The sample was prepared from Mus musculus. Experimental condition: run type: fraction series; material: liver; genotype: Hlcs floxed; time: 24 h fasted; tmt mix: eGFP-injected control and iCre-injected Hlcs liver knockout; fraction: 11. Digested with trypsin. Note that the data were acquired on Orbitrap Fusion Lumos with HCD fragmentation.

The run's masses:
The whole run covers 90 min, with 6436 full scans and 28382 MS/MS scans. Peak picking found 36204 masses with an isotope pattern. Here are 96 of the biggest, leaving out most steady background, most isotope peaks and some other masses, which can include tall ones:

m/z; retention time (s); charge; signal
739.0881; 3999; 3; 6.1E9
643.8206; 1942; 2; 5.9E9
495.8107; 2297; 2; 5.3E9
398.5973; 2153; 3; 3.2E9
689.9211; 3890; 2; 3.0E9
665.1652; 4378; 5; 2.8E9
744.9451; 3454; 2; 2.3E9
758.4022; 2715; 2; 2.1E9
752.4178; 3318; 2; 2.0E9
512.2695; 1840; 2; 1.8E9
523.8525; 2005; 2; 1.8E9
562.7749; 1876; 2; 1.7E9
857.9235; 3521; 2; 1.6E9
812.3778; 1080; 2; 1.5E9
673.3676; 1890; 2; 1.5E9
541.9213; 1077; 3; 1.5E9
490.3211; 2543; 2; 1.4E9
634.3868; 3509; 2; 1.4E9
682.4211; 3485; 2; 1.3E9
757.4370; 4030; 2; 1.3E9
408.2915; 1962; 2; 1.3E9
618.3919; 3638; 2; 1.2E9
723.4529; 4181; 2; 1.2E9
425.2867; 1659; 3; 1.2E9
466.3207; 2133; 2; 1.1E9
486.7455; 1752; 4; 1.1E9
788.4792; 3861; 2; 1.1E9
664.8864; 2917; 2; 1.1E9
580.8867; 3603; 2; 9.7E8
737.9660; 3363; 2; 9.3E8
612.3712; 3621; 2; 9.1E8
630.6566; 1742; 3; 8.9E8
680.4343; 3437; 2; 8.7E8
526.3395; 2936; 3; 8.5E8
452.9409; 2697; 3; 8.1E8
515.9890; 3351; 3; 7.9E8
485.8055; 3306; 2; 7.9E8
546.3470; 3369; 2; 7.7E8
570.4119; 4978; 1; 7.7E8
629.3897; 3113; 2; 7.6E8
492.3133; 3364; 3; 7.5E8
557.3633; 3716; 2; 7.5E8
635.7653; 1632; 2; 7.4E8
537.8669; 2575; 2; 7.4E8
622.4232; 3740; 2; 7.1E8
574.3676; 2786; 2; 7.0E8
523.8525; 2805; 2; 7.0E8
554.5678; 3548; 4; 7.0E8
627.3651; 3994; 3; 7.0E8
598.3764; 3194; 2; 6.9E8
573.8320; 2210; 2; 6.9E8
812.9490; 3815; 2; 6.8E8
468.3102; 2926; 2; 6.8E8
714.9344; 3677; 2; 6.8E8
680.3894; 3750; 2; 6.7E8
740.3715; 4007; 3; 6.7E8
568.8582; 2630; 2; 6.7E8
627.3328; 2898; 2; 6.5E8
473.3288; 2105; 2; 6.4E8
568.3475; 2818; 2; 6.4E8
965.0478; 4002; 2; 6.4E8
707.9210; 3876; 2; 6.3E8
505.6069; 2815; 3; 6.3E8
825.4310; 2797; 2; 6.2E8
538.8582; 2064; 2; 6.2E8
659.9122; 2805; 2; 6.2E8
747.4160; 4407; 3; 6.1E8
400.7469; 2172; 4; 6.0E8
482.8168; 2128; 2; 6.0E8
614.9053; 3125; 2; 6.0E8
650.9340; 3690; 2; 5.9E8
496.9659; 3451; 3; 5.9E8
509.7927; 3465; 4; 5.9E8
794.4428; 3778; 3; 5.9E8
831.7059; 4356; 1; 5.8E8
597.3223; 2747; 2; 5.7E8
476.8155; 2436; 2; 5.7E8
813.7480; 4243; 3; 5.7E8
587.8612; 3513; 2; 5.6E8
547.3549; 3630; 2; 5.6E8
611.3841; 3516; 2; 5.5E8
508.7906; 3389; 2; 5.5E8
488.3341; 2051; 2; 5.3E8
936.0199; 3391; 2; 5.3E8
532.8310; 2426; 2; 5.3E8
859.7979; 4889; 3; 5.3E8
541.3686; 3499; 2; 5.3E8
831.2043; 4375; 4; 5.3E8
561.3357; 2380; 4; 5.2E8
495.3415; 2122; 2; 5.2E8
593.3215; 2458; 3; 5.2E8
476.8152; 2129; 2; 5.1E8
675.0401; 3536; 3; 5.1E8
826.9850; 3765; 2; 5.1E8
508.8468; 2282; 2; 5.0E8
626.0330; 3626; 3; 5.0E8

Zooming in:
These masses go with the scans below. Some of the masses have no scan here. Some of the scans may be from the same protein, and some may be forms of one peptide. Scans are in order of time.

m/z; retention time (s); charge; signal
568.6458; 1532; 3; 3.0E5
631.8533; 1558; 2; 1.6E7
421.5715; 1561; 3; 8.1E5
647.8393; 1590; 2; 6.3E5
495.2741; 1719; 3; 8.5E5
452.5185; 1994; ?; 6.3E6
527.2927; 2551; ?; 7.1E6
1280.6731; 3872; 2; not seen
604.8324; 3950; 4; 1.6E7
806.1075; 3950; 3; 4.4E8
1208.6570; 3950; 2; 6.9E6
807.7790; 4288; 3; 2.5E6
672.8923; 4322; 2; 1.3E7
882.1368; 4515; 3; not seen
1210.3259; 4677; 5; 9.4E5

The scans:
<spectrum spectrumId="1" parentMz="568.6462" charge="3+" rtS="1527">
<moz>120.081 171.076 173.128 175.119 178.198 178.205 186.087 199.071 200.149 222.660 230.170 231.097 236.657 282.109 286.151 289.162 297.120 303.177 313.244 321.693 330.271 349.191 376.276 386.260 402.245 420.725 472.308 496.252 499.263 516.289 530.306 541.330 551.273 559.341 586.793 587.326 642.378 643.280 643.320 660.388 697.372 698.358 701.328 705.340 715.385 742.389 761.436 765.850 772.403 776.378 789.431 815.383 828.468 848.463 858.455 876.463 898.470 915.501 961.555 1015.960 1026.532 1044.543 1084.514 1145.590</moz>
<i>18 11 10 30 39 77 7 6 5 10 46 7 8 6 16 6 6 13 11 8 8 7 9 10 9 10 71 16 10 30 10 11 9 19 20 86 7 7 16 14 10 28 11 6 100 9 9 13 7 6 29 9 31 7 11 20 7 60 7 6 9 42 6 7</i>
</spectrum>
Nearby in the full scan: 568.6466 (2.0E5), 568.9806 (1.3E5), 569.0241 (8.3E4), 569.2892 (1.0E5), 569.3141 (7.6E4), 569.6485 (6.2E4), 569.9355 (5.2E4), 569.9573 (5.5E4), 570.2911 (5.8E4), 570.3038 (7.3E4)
Identified fragments:
| m/z | ion |
|---|---|
| 175.12 | y1 |
| 303.18 | y2 |
| 402.25 | y3 |
| 516.29 | y4 |
| 587.33 | y5 |
| 715.39 | y6 |
| 828.47 | y7 |
| 915.50 | y8 |
| 1044.54 | y9 |
| 1145.59 | y10 |
| 472.31 | b2 |
| 236.66 | b2 2+ |
| 559.34 | b3 |
| 660.39 | b4 |
| 789.43 | b5 |
| 876.46 | b6 |
| 286.15 | y2-NH3 |
| 499.26 | y4-NH3 |
| 698.36 | y6-NH3 |
| 898.47 | y8-NH3 |
| 1026.53 | y9-H2O |
| 541.33 | b3-H2O |
| 642.38 | b4-H2O |
| 321.69 | b4-H2O 2+ |
| 772.40 | b5-NH3 |
| 858.46 | b6-H2O |
| 761.44 | a5 |
| 848.46 | a6 |
| 186.09 | AN internal |
| 231.10 | TE internal |
| 230.17 | cleaved tag |
Matches:
1. NK(+229.16)STESLQANVQR [99%]
Protein: Large ribosomal subunit protein eL13 (Rpl13, P47963)

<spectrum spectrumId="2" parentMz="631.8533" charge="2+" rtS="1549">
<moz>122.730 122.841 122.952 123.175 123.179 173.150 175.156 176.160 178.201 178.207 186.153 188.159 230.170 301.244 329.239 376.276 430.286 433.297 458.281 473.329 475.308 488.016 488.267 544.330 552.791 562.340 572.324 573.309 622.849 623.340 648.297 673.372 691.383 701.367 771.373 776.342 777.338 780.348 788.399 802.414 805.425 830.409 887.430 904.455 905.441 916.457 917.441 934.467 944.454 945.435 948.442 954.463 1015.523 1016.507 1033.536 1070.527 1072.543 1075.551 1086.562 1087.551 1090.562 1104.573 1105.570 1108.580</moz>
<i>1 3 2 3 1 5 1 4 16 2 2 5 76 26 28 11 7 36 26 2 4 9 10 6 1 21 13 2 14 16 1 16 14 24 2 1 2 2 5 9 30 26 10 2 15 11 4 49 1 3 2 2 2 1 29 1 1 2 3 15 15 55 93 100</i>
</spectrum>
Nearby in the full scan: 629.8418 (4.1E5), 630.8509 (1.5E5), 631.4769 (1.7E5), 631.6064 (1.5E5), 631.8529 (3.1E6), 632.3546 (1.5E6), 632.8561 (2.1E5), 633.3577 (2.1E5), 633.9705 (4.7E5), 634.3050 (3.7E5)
Identified fragments:
| m/z | ion |
|---|---|
| 376.28 | y1 |
| 433.30 | y2 |
| 562.34 | y3 |
| 691.38 | y4 |
| 805.43 | y5 |
| 934.47 | y6 |
| 329.24 | b1 |
| 458.28 | b2 |
| 572.32 | b3 |
| 701.37 | b4 |
| 830.41 | b5 |
| 887.43 | b6 |
| 673.37 | y4-H2O |
| 788.40 | y5-NH3 |
| 916.46 | y6-H2O |
| 917.44 | y6-NH3 |
| 301.24 | a1 |
| 430.29 | a2 |
| 544.33 | a3 |
| 802.41 | a5 |
| 622.85 | precursor-H2O 2+ |
| 623.34 | precursor-NH3 2+ |
| 230.17 | cleaved tag |
Matches:
1. (+229.16)-VENEEGK(+229.16) [99%]
Protein: Activator of 90 kDa heat shock protein ATPase homolog 1 (Ahsa1, Q8BK64)

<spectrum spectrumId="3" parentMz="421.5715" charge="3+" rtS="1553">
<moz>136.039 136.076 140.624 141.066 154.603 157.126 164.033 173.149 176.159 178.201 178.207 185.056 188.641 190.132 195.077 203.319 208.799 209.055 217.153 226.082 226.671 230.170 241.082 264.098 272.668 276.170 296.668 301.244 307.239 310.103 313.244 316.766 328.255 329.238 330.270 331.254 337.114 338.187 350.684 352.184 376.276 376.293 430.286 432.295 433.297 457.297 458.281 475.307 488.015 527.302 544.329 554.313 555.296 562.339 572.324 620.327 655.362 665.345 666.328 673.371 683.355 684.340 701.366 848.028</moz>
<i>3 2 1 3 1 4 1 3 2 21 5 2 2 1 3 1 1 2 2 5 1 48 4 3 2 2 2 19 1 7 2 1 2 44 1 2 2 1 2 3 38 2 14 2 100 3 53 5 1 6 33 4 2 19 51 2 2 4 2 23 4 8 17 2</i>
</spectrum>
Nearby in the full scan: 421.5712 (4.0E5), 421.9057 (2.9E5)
The same neutral mass as scan 2, in a different charge state and at about the same time. The peaks in common include scan 2's b1, b2, b3, b4, y1, y2 and y3.
Identified fragments:
| m/z | ion |
|---|---|
| 376.28 | y1 |
| 188.64 | y1 2+ |
| 433.30 | y2 |
| 217.15 | y2 2+ |
| 562.34 | y3 |
| 329.24 | b1 |
| 458.28 | b2 |
| 572.32 | b3 |
| 701.37 | b4 |
| 272.67 | y3-H2O 2+ |
| 673.37 | y4-H2O |
| 554.31 | b3-H2O |
| 555.30 | b3-NH3 |
| 683.36 | b4-H2O |
| 684.34 | b4-NH3 |
| 301.24 | a1 |
| 430.29 | a2 |
| 544.33 | a3 |
| 230.17 | cleaved tag |
Matches:
1. (+229.16)-VENEEGK(+229.16) [98%]
Protein: Activator of 90 kDa heat shock protein ATPase homolog 1 (Ahsa1, Q8BK64)

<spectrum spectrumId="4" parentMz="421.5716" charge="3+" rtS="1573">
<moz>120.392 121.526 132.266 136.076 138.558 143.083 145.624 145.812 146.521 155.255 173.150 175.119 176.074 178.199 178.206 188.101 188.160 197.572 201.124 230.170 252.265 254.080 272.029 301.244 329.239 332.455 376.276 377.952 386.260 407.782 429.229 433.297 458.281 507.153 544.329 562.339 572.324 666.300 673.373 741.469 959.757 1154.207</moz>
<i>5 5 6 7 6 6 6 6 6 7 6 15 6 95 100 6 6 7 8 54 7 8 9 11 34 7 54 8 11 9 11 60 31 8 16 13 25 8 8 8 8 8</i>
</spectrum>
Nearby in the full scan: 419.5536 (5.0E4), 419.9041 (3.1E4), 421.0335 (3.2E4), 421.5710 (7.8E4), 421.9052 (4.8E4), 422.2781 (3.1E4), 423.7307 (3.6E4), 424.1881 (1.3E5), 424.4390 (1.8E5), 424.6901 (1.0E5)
Same precursor as scan 3 and at about the same time. Shared peaks include that scan's b1, b2, b3, y1, y2 and y3.
Identified fragments:
| m/z | ion |
|---|---|
| 376.28 | y1 |
| 433.30 | y2 |
| 562.34 | y3 |
| 329.24 | b1 |
| 458.28 | b2 |
| 572.32 | b3 |
| 673.37 | y4-H2O |
| 301.24 | a1 |
| 544.33 | a3 |
| 230.17 | cleaved tag |
Matches:
1. (+229.16)-VENEEGK(+229.16) [99%]
Protein: Activator of 90 kDa heat shock protein ATPase homolog 1 (Ahsa1, Q8BK64)

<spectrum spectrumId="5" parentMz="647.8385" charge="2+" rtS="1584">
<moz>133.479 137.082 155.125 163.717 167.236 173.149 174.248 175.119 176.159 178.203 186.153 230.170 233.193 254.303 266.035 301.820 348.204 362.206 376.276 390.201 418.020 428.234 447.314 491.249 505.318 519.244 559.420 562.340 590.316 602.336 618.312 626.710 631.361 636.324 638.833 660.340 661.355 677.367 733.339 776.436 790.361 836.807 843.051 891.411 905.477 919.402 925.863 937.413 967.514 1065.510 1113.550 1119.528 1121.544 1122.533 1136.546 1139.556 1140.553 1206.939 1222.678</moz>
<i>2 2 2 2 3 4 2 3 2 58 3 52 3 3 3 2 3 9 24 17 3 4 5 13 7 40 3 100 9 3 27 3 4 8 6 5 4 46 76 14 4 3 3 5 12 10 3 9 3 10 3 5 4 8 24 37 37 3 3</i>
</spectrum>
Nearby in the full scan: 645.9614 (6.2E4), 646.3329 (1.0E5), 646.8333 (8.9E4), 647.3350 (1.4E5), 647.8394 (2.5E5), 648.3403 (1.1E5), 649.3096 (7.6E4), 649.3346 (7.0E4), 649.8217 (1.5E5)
Identified fragments:
| m/z | ion |
|---|---|
| 376.28 | y1 |
| 505.32 | y2 |
| 562.34 | y3 |
| 677.37 | y4 |
| 776.44 | y5 |
| 905.48 | y6 |
| 390.20 | b1 |
| 519.24 | b2 |
| 618.31 | b3 |
| 733.34 | b4 |
| 790.36 | b5 |
| 919.40 | b6 |
| 660.34 | y4-NH3 |
| 362.21 | a1 |
| 491.25 | a2 |
| 590.32 | a3 |
| 891.41 | a6 |
| 638.83 | precursor-H2O 2+ |
| 230.17 | cleaved tag |
Matches:
1. (+229.16)-C(+57.02)EVN(+0.98)GEK(+229.16) [99%]
Protein: Glutathione peroxidase 1 (Gpx1, P11352)

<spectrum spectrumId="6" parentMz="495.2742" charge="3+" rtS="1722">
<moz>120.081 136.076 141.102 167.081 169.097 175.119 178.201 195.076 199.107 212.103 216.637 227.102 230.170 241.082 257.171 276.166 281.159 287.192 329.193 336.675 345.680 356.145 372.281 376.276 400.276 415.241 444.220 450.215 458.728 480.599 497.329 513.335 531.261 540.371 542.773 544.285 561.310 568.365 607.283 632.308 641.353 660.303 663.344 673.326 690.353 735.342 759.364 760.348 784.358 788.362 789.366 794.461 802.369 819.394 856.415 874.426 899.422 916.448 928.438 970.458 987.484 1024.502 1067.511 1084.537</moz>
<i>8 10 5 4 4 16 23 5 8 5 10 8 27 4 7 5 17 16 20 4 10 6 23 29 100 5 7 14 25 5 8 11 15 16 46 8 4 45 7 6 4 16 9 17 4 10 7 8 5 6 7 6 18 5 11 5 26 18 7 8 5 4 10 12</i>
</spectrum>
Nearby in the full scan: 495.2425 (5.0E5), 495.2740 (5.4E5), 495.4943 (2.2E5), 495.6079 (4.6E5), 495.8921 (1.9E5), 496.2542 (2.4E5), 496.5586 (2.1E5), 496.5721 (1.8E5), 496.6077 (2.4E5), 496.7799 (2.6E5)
Identified fragments:
| m/z | ion |
|---|---|
| 175.12 | y1 |
| 276.17 | y2 |
| 216.64 | y3 2+ |
| 561.31 | y4 |
| 281.16 | y4 2+ |
| 690.35 | y5 |
| 345.68 | y5 2+ |
| 819.39 | y6 |
| 916.45 | y7 |
| 458.73 | y7 2+ |
| 987.48 | y8 |
| 1084.54 | y9 |
| 542.77 | y9 2+ |
| 287.19 | b1 |
| 400.28 | b2 |
| 497.33 | b3 |
| 568.37 | b4 |
| 794.46 | b6 |
| 415.24 | y3-NH3 |
| 544.29 | y4-NH3 |
| 673.33 | y5-NH3 |
| 336.68 | y5-H2O 2+ |
| 802.37 | y6-NH3 |
| 899.42 | y7-NH3 |
| 450.22 | y7-NH3 2+ |
| 970.46 | y8-NH3 |
| 1067.51 | y9-NH3 |
| 372.28 | a2 |
| 540.37 | a4 |
| 141.10 | PA-CO internal |
| 169.10 | PA internal |
| 199.11 | PE-CO internal |
| 227.10 | PE internal |
| 356.15 | PEE internal |
| 230.17 | cleaved tag |
Matches:
1. (+229.16)-GIPAPEEERTR [99%]
Protein: Activator of 90 kDa heat shock protein ATPase homolog 1 (Ahsa1, Q8BK64)

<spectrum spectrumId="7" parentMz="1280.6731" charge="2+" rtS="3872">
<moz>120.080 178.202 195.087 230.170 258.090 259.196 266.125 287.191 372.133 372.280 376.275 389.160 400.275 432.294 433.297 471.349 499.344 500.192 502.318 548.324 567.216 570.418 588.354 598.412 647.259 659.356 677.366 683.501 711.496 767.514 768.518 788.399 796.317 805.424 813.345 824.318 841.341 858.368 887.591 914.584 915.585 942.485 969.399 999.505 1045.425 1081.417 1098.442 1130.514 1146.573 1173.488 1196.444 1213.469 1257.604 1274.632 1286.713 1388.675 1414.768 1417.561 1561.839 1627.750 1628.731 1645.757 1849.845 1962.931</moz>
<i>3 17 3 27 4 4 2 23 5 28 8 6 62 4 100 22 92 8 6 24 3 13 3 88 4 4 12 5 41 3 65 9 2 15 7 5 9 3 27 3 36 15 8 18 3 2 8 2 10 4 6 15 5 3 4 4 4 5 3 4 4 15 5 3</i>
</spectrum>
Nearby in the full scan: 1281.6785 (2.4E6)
Identified fragments:
| m/z | ion |
|---|---|
| 376.28 | y1 |
| 433.30 | y2 |
| 548.32 | y3 |
| 677.37 | y4 |
| 805.42 | y5 |
| 942.49 | y6 |
| 999.51 | y7 |
| 1146.57 | y8 |
| 1274.63 | y9 |
| 1388.68 | y10 |
| 1645.76 | y12 |
| 1849.85 | y14 |
| 1962.93 | y15 |
| 287.19 | b1 |
| 400.28 | b2 |
| 499.34 | b3 |
| 598.41 | b4 |
| 711.50 | b5 |
| 768.52 | b6 |
| 915.59 | b7 |
| 1286.71 | b10 |
| 1414.77 | b11 |
| 1561.84 | b12 |
| 659.36 | y4-H2O |
| 788.40 | y5-NH3 |
| 1257.60 | y9-NH3 |
| 1627.75 | y12-H2O |
| 1628.73 | y12-NH3 |
| 259.20 | a1 |
| 372.28 | a2 |
| 471.35 | a3 |
| 570.42 | a4 |
| 683.50 | a5 |
| 887.59 | a7 |
| 195.09 | GH internal |
| 258.09 | PC(+57.02) internal |
| 266.13 | HQ internal |
| 372.13 | PC(+57.02)N internal |
| 500.19 | PC(+57.02)NQ internal |
| 647.26 | PC(+57.02)NQF internal |
| 120.08 | imm(F) |
| 230.17 | cleaved tag |
Matches:
1. (+229.16)-GLVVLGFPC(+57.02)NQFGHQEN(+0.98)GK(+229.16) [99%]
Protein: Glutathione peroxidase 1 (Gpx1, P11352)

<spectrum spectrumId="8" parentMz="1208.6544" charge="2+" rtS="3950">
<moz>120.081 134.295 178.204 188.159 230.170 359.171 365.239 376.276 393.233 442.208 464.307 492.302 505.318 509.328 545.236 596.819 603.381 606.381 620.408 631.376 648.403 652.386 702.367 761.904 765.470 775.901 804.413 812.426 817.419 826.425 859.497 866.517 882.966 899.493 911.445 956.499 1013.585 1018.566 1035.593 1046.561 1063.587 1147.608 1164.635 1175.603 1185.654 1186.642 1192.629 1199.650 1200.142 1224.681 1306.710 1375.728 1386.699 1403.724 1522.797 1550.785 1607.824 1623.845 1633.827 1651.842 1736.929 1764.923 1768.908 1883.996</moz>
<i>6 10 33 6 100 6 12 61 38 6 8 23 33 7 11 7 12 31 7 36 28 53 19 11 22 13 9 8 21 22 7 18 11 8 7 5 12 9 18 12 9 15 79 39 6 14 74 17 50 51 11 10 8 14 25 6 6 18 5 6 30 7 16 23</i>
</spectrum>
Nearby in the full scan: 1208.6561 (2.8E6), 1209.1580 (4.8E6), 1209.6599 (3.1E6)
Identified fragments:
| m/z | ion |
|---|---|
| 376.28 | y1 |
| 505.32 | y2 |
| 652.39 | y3 |
| 765.47 | y4 |
| 866.52 | y5 |
| 1013.59 | y6 |
| 1224.68 | y8 |
| 1768.91 | y14 |
| 393.23 | b1 |
| 492.30 | b2 |
| 648.40 | b3 |
| 859.50 | b6 |
| 1063.59 | b8 |
| 1192.63 | b9 |
| 596.82 | b9 2+ |
| 1403.72 | b11 |
| 702.37 | b11 2+ |
| 1550.79 | b12 |
| 775.90 | b12 2+ |
| 1651.84 | b13 |
| 826.43 | b13 2+ |
| 1764.92 | b14 |
| 882.97 | b14 2+ |
| 956.50 | b15 2+ |
| 631.38 | b3-NH3 |
| 899.49 | b7-NH3 |
| 1046.56 | b8-NH3 |
| 1175.60 | b9-NH3 |
| 1386.70 | b11-NH3 |
| 1633.83 | b13-H2O |
| 817.42 | b13-H2O 2+ |
| 365.24 | a1 |
| 464.31 | a2 |
| 620.41 | a3 |
| 1035.59 | a8 |
| 1164.64 | a9 |
| 1375.73 | a11 |
| 1522.80 | a12 |
| 1623.85 | a13 |
| 1736.93 | a14 |
| 1199.65 | precursor-H2O 2+ |
| 1200.14 | precursor-NH3 2+ |
| 359.17 | PNF internal |
| 545.24 | PGGGFE internal |
| 120.08 | imm(F) |
| 230.17 | cleaved tag |
Matches:
1. (+229.16)-YVRPGGGFEPNFTLFEK(+229.16) [99%]
Protein: Glutathione peroxidase 1 (Gpx1, P11352)

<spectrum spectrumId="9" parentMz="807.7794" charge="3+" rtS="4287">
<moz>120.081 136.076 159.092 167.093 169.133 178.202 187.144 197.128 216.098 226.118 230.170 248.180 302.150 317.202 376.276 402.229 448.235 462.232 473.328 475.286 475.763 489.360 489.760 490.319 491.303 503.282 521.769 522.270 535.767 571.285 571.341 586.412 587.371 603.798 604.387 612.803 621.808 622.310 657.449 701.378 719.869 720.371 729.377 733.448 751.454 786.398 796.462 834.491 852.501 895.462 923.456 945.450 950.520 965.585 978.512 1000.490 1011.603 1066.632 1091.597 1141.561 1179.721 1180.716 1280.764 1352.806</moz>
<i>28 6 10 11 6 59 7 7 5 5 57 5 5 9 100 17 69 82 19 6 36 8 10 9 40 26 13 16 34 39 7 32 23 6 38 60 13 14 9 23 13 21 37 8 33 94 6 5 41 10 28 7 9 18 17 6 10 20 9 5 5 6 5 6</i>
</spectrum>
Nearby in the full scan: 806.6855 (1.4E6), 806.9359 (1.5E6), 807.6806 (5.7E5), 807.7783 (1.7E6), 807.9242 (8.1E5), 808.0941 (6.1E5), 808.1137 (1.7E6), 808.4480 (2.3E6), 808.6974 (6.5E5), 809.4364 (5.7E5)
Identified fragments:
| m/z | ion |
|---|---|
| 376.28 | y1 |
| 491.30 | y2 |
| 604.39 | y3 |
| 751.45 | y4 |
| 852.50 | y5 |
| 965.59 | y6 |
| 1066.63 | y7 |
| 1179.72 | y8 |
| 1280.76 | y9 |
| 317.20 | b1 |
| 503.28 | b2 |
| 729.38 | b4 |
| 786.40 | b5 |
| 923.46 | b6 |
| 462.23 | b6 2+ |
| 535.77 | b7 2+ |
| 1141.56 | b8 |
| 571.29 | b8 2+ |
| 621.81 | b9 2+ |
| 733.45 | y4-H2O |
| 834.49 | y5-H2O |
| 612.80 | b9-H2O 2+ |
| 719.87 | b11-H2O 2+ |
| 475.29 | a2 |
| 701.38 | a4 |
| 895.46 | a6 |
| 120.08 | imm(F) |
| 159.09 | imm(W) |
| 230.17 | cleaved tag |
| 622.31 | b9 2+ iso1 |
| 720.37 | b11-H2O 2+ iso1 |
| 1180.72 | y8 iso1 |
Matches:
1. (+229.16)-SWPEGHFATITLTFIDK(+229.16) [99%]
Protein: Activator of 90 kDa heat shock protein ATPase homolog 1 (Ahsa1, Q8BK64)

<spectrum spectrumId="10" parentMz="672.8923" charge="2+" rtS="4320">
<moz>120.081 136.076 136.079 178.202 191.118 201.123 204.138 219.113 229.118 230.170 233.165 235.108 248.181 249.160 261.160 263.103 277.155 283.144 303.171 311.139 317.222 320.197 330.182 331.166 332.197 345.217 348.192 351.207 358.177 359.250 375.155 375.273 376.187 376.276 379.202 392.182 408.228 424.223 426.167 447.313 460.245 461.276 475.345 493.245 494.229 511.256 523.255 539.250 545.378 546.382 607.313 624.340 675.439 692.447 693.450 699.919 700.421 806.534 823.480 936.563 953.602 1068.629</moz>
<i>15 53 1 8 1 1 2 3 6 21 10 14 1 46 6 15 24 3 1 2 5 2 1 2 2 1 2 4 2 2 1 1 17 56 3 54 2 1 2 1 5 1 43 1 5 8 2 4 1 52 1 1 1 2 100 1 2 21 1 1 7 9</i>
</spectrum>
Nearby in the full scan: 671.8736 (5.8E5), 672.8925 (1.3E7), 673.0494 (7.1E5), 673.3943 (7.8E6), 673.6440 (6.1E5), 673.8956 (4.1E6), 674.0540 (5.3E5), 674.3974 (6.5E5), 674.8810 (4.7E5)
Identified fragments:
| m/z | ion |
|---|---|
| 376.28 | y1 |
| 475.35 | y2 |
| 546.38 | y3 |
| 693.45 | y4 |
| 806.53 | y5 |
| 953.60 | y6 |
| 1068.63 | y7 |
| 277.16 | b2 |
| 392.18 | b3 |
| 539.25 | b4 |
| 359.25 | y1-NH3 |
| 675.44 | y4-H2O |
| 249.16 | a2 |
| 511.26 | a4 |
| 191.12 | FA-CO internal |
| 201.12 | LD-CO internal |
| 219.11 | FA internal |
| 229.12 | LD internal |
| 233.17 | FI-CO internal |
| 235.11 | DF-CO internal |
| 261.16 | FI internal |
| 263.10 | DF internal |
| 332.20 | IFA internal |
| 376.19 | LDF internal |
| 408.23 | FIF internal |
| 523.26 | DFIF internal |
| 120.08 | imm(F) |
| 136.08 | imm(Y) |
| 230.17 | cleaved tag |
Matches:
1. YLDFIFAVK(+229.16) [99%]
Protein: Lysosome-associated membrane glycoprotein 2 (Lamp2, P17047)

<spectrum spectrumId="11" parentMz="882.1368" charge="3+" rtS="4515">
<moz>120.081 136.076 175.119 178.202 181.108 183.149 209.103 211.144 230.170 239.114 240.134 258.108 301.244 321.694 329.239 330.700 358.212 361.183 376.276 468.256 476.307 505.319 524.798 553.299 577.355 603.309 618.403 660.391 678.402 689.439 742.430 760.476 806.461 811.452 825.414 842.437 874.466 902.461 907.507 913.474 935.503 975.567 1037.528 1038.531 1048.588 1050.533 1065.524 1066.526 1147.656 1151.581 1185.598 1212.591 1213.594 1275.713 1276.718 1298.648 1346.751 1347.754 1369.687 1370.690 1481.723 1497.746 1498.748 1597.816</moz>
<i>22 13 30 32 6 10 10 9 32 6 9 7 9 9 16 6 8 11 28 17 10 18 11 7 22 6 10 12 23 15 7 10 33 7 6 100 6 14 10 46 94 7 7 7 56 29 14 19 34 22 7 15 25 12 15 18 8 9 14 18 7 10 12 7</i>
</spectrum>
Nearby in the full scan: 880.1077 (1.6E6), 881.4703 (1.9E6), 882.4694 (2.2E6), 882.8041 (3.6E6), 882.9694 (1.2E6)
Identified fragments:
| m/z | ion |
|---|---|
| 175.12 | y1 |
| 361.18 | y3 |
| 603.31 | y5 |
| 842.44 | y8 |
| 913.47 | y9 |
| 1050.53 | y10 |
| 1151.58 | y11 |
| 1298.65 | y12 |
| 1369.69 | y13 |
| 1497.75 | y14 |
| 329.24 | b1 |
| 476.31 | b2 |
| 577.36 | b3 |
| 678.40 | b4 |
| 806.46 | b5 |
| 935.50 | b6 |
| 1048.59 | b7 |
| 1147.66 | b8 |
| 1275.71 | b9 |
| 1346.75 | b10 |
| 825.41 | y8-NH3 |
| 660.39 | b4-H2O |
| 301.24 | a1 |
| 907.51 | a6 |
| 181.11 | HA-CO internal |
| 209.10 | HA internal |
| 239.11 | TH internal |
| 240.13 | APA internal |
| 258.11 | QE internal |
| 553.30 | PAALEA internal |
| 120.08 | imm(F) |
| 230.17 | cleaved tag |
| 1276.72 | b9 iso1 |
| 1347.75 | b10 iso1 |
| 1370.69 | y13 iso1 |
| 1498.75 | y14 iso1 |
Matches:
1. (+229.16)-VFTTQELVQAFTHAPAALEADR [99%]
Protein: Activator of 90 kDa heat shock protein ATPase homolog 1 (Ahsa1, Q8BK64)

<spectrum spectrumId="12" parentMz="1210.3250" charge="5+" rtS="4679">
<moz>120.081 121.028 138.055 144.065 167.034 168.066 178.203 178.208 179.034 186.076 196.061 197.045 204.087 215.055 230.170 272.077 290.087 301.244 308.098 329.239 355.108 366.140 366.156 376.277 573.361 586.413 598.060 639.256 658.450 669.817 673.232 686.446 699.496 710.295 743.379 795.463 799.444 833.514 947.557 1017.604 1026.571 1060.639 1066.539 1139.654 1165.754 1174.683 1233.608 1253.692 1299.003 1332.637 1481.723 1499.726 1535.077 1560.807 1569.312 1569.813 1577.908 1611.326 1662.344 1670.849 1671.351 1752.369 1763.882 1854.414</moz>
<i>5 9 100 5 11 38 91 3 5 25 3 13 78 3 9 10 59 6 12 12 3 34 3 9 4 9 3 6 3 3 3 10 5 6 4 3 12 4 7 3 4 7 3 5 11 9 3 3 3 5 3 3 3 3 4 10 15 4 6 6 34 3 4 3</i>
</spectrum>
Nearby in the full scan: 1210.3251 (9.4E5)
Identified fragments:
| m/z | ion |
|---|---|
| 799.44 | y7 |
| 1332.64 | y12 |
| 329.24 | b1 |
| 573.36 | b3 |
| 686.45 | b4 |
| 833.51 | b5 |
| 947.56 | b6 |
| 1060.64 | b7 |
| 1174.68 | b8 |
| 301.24 | a1 |
| 658.45 | a4 |
| 138.06 | ox HexNAc fragment |
| 144.07 | ox HexNAc fragment |
| 168.07 | ox HexNAc-2H2O |
| 186.08 | ox HexNAc-H2O |
| 204.09 | ox HexNAc |
| 290.09 | ox NeuGc-H2O |
| 308.10 | ox NeuGc |
| 366.14 | ox HexHexNAc |
| 1569.31 | Y0 2+ |
| 1670.85 | Y1 2+ |
| 120.08 | imm(F) |
| 230.17 | cleaved tag |
| 1569.81 | Y0 2+ iso1 |
| 1671.35 | Y1 2+ iso1 |
Matches:
1. (+229.16)-VPFIFNINPATTN(+2908.98)FTGSC(+57.02)QPQSAQLR with an M+1 precursor [90%]
Protein: Lysosome-associated membrane glycoprotein 2 (Lamp2, P17047)

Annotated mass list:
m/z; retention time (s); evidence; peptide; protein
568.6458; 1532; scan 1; NK(+229.16)STESLQANVQR; Rpl13
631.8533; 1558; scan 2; (+229.16)-VENEEGK(+229.16); Ahsa1
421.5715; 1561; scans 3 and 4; (+229.16)-VENEEGK(+229.16); Ahsa1
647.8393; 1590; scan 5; (+229.16)-C(+57.02)EVN(+0.98)GEK(+229.16); Gpx1
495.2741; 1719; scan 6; (+229.16)-GIPAPEEERTR; Ahsa1
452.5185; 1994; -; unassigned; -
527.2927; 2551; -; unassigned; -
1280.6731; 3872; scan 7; (+229.16)-GLVVLGFPC(+57.02)NQFGHQEN(+0.98)GK(+229.16); Gpx1
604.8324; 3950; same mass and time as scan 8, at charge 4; (+229.16)-YVRPGGGFEPNFTLFEK(+229.16); Gpx1
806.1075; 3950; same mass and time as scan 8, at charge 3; (+229.16)-YVRPGGGFEPNFTLFEK(+229.16); Gpx1
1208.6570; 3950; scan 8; (+229.16)-YVRPGGGFEPNFTLFEK(+229.16); Gpx1
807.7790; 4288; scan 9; (+229.16)-SWPEGHFATITLTFIDK(+229.16); Ahsa1
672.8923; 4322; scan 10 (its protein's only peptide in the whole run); YLDFIFAVK(+229.16); Lamp2 (rests on one peptide)
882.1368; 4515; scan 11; (+229.16)-VFTTQELVQAFTHAPAALEADR; Ahsa1
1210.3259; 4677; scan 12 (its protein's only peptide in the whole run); (+229.16)-VPFIFNINPATTN(+2908.98)FTGSC(+57.02)QPQSAQLR with an M+1 precursor; Lamp2 (rests on one peptide)

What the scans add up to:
- Scans 2, 3, 4, 6, 9 and 11: 4 peptides of Activator of 90 kDa heat shock protein ATPase homolog 1 (Ahsa1, Q8BK64). These scans cover residues 49-55, 225-246, 278-294 and 306-316 of its 338 residues.
- Scans 5, 7 and 8: 3 peptides of Glutathione peroxidase 1 (Gpx1, P11352). These scans cover residues 68-86 and 96-119 of its 201 residues.
- Scans 10 and 12: 2 peptides of Lysosome-associated membrane glycoprotein 2 (Lamp2, P17047). These scans cover residues 253-278 and 286-294 of its 415 residues.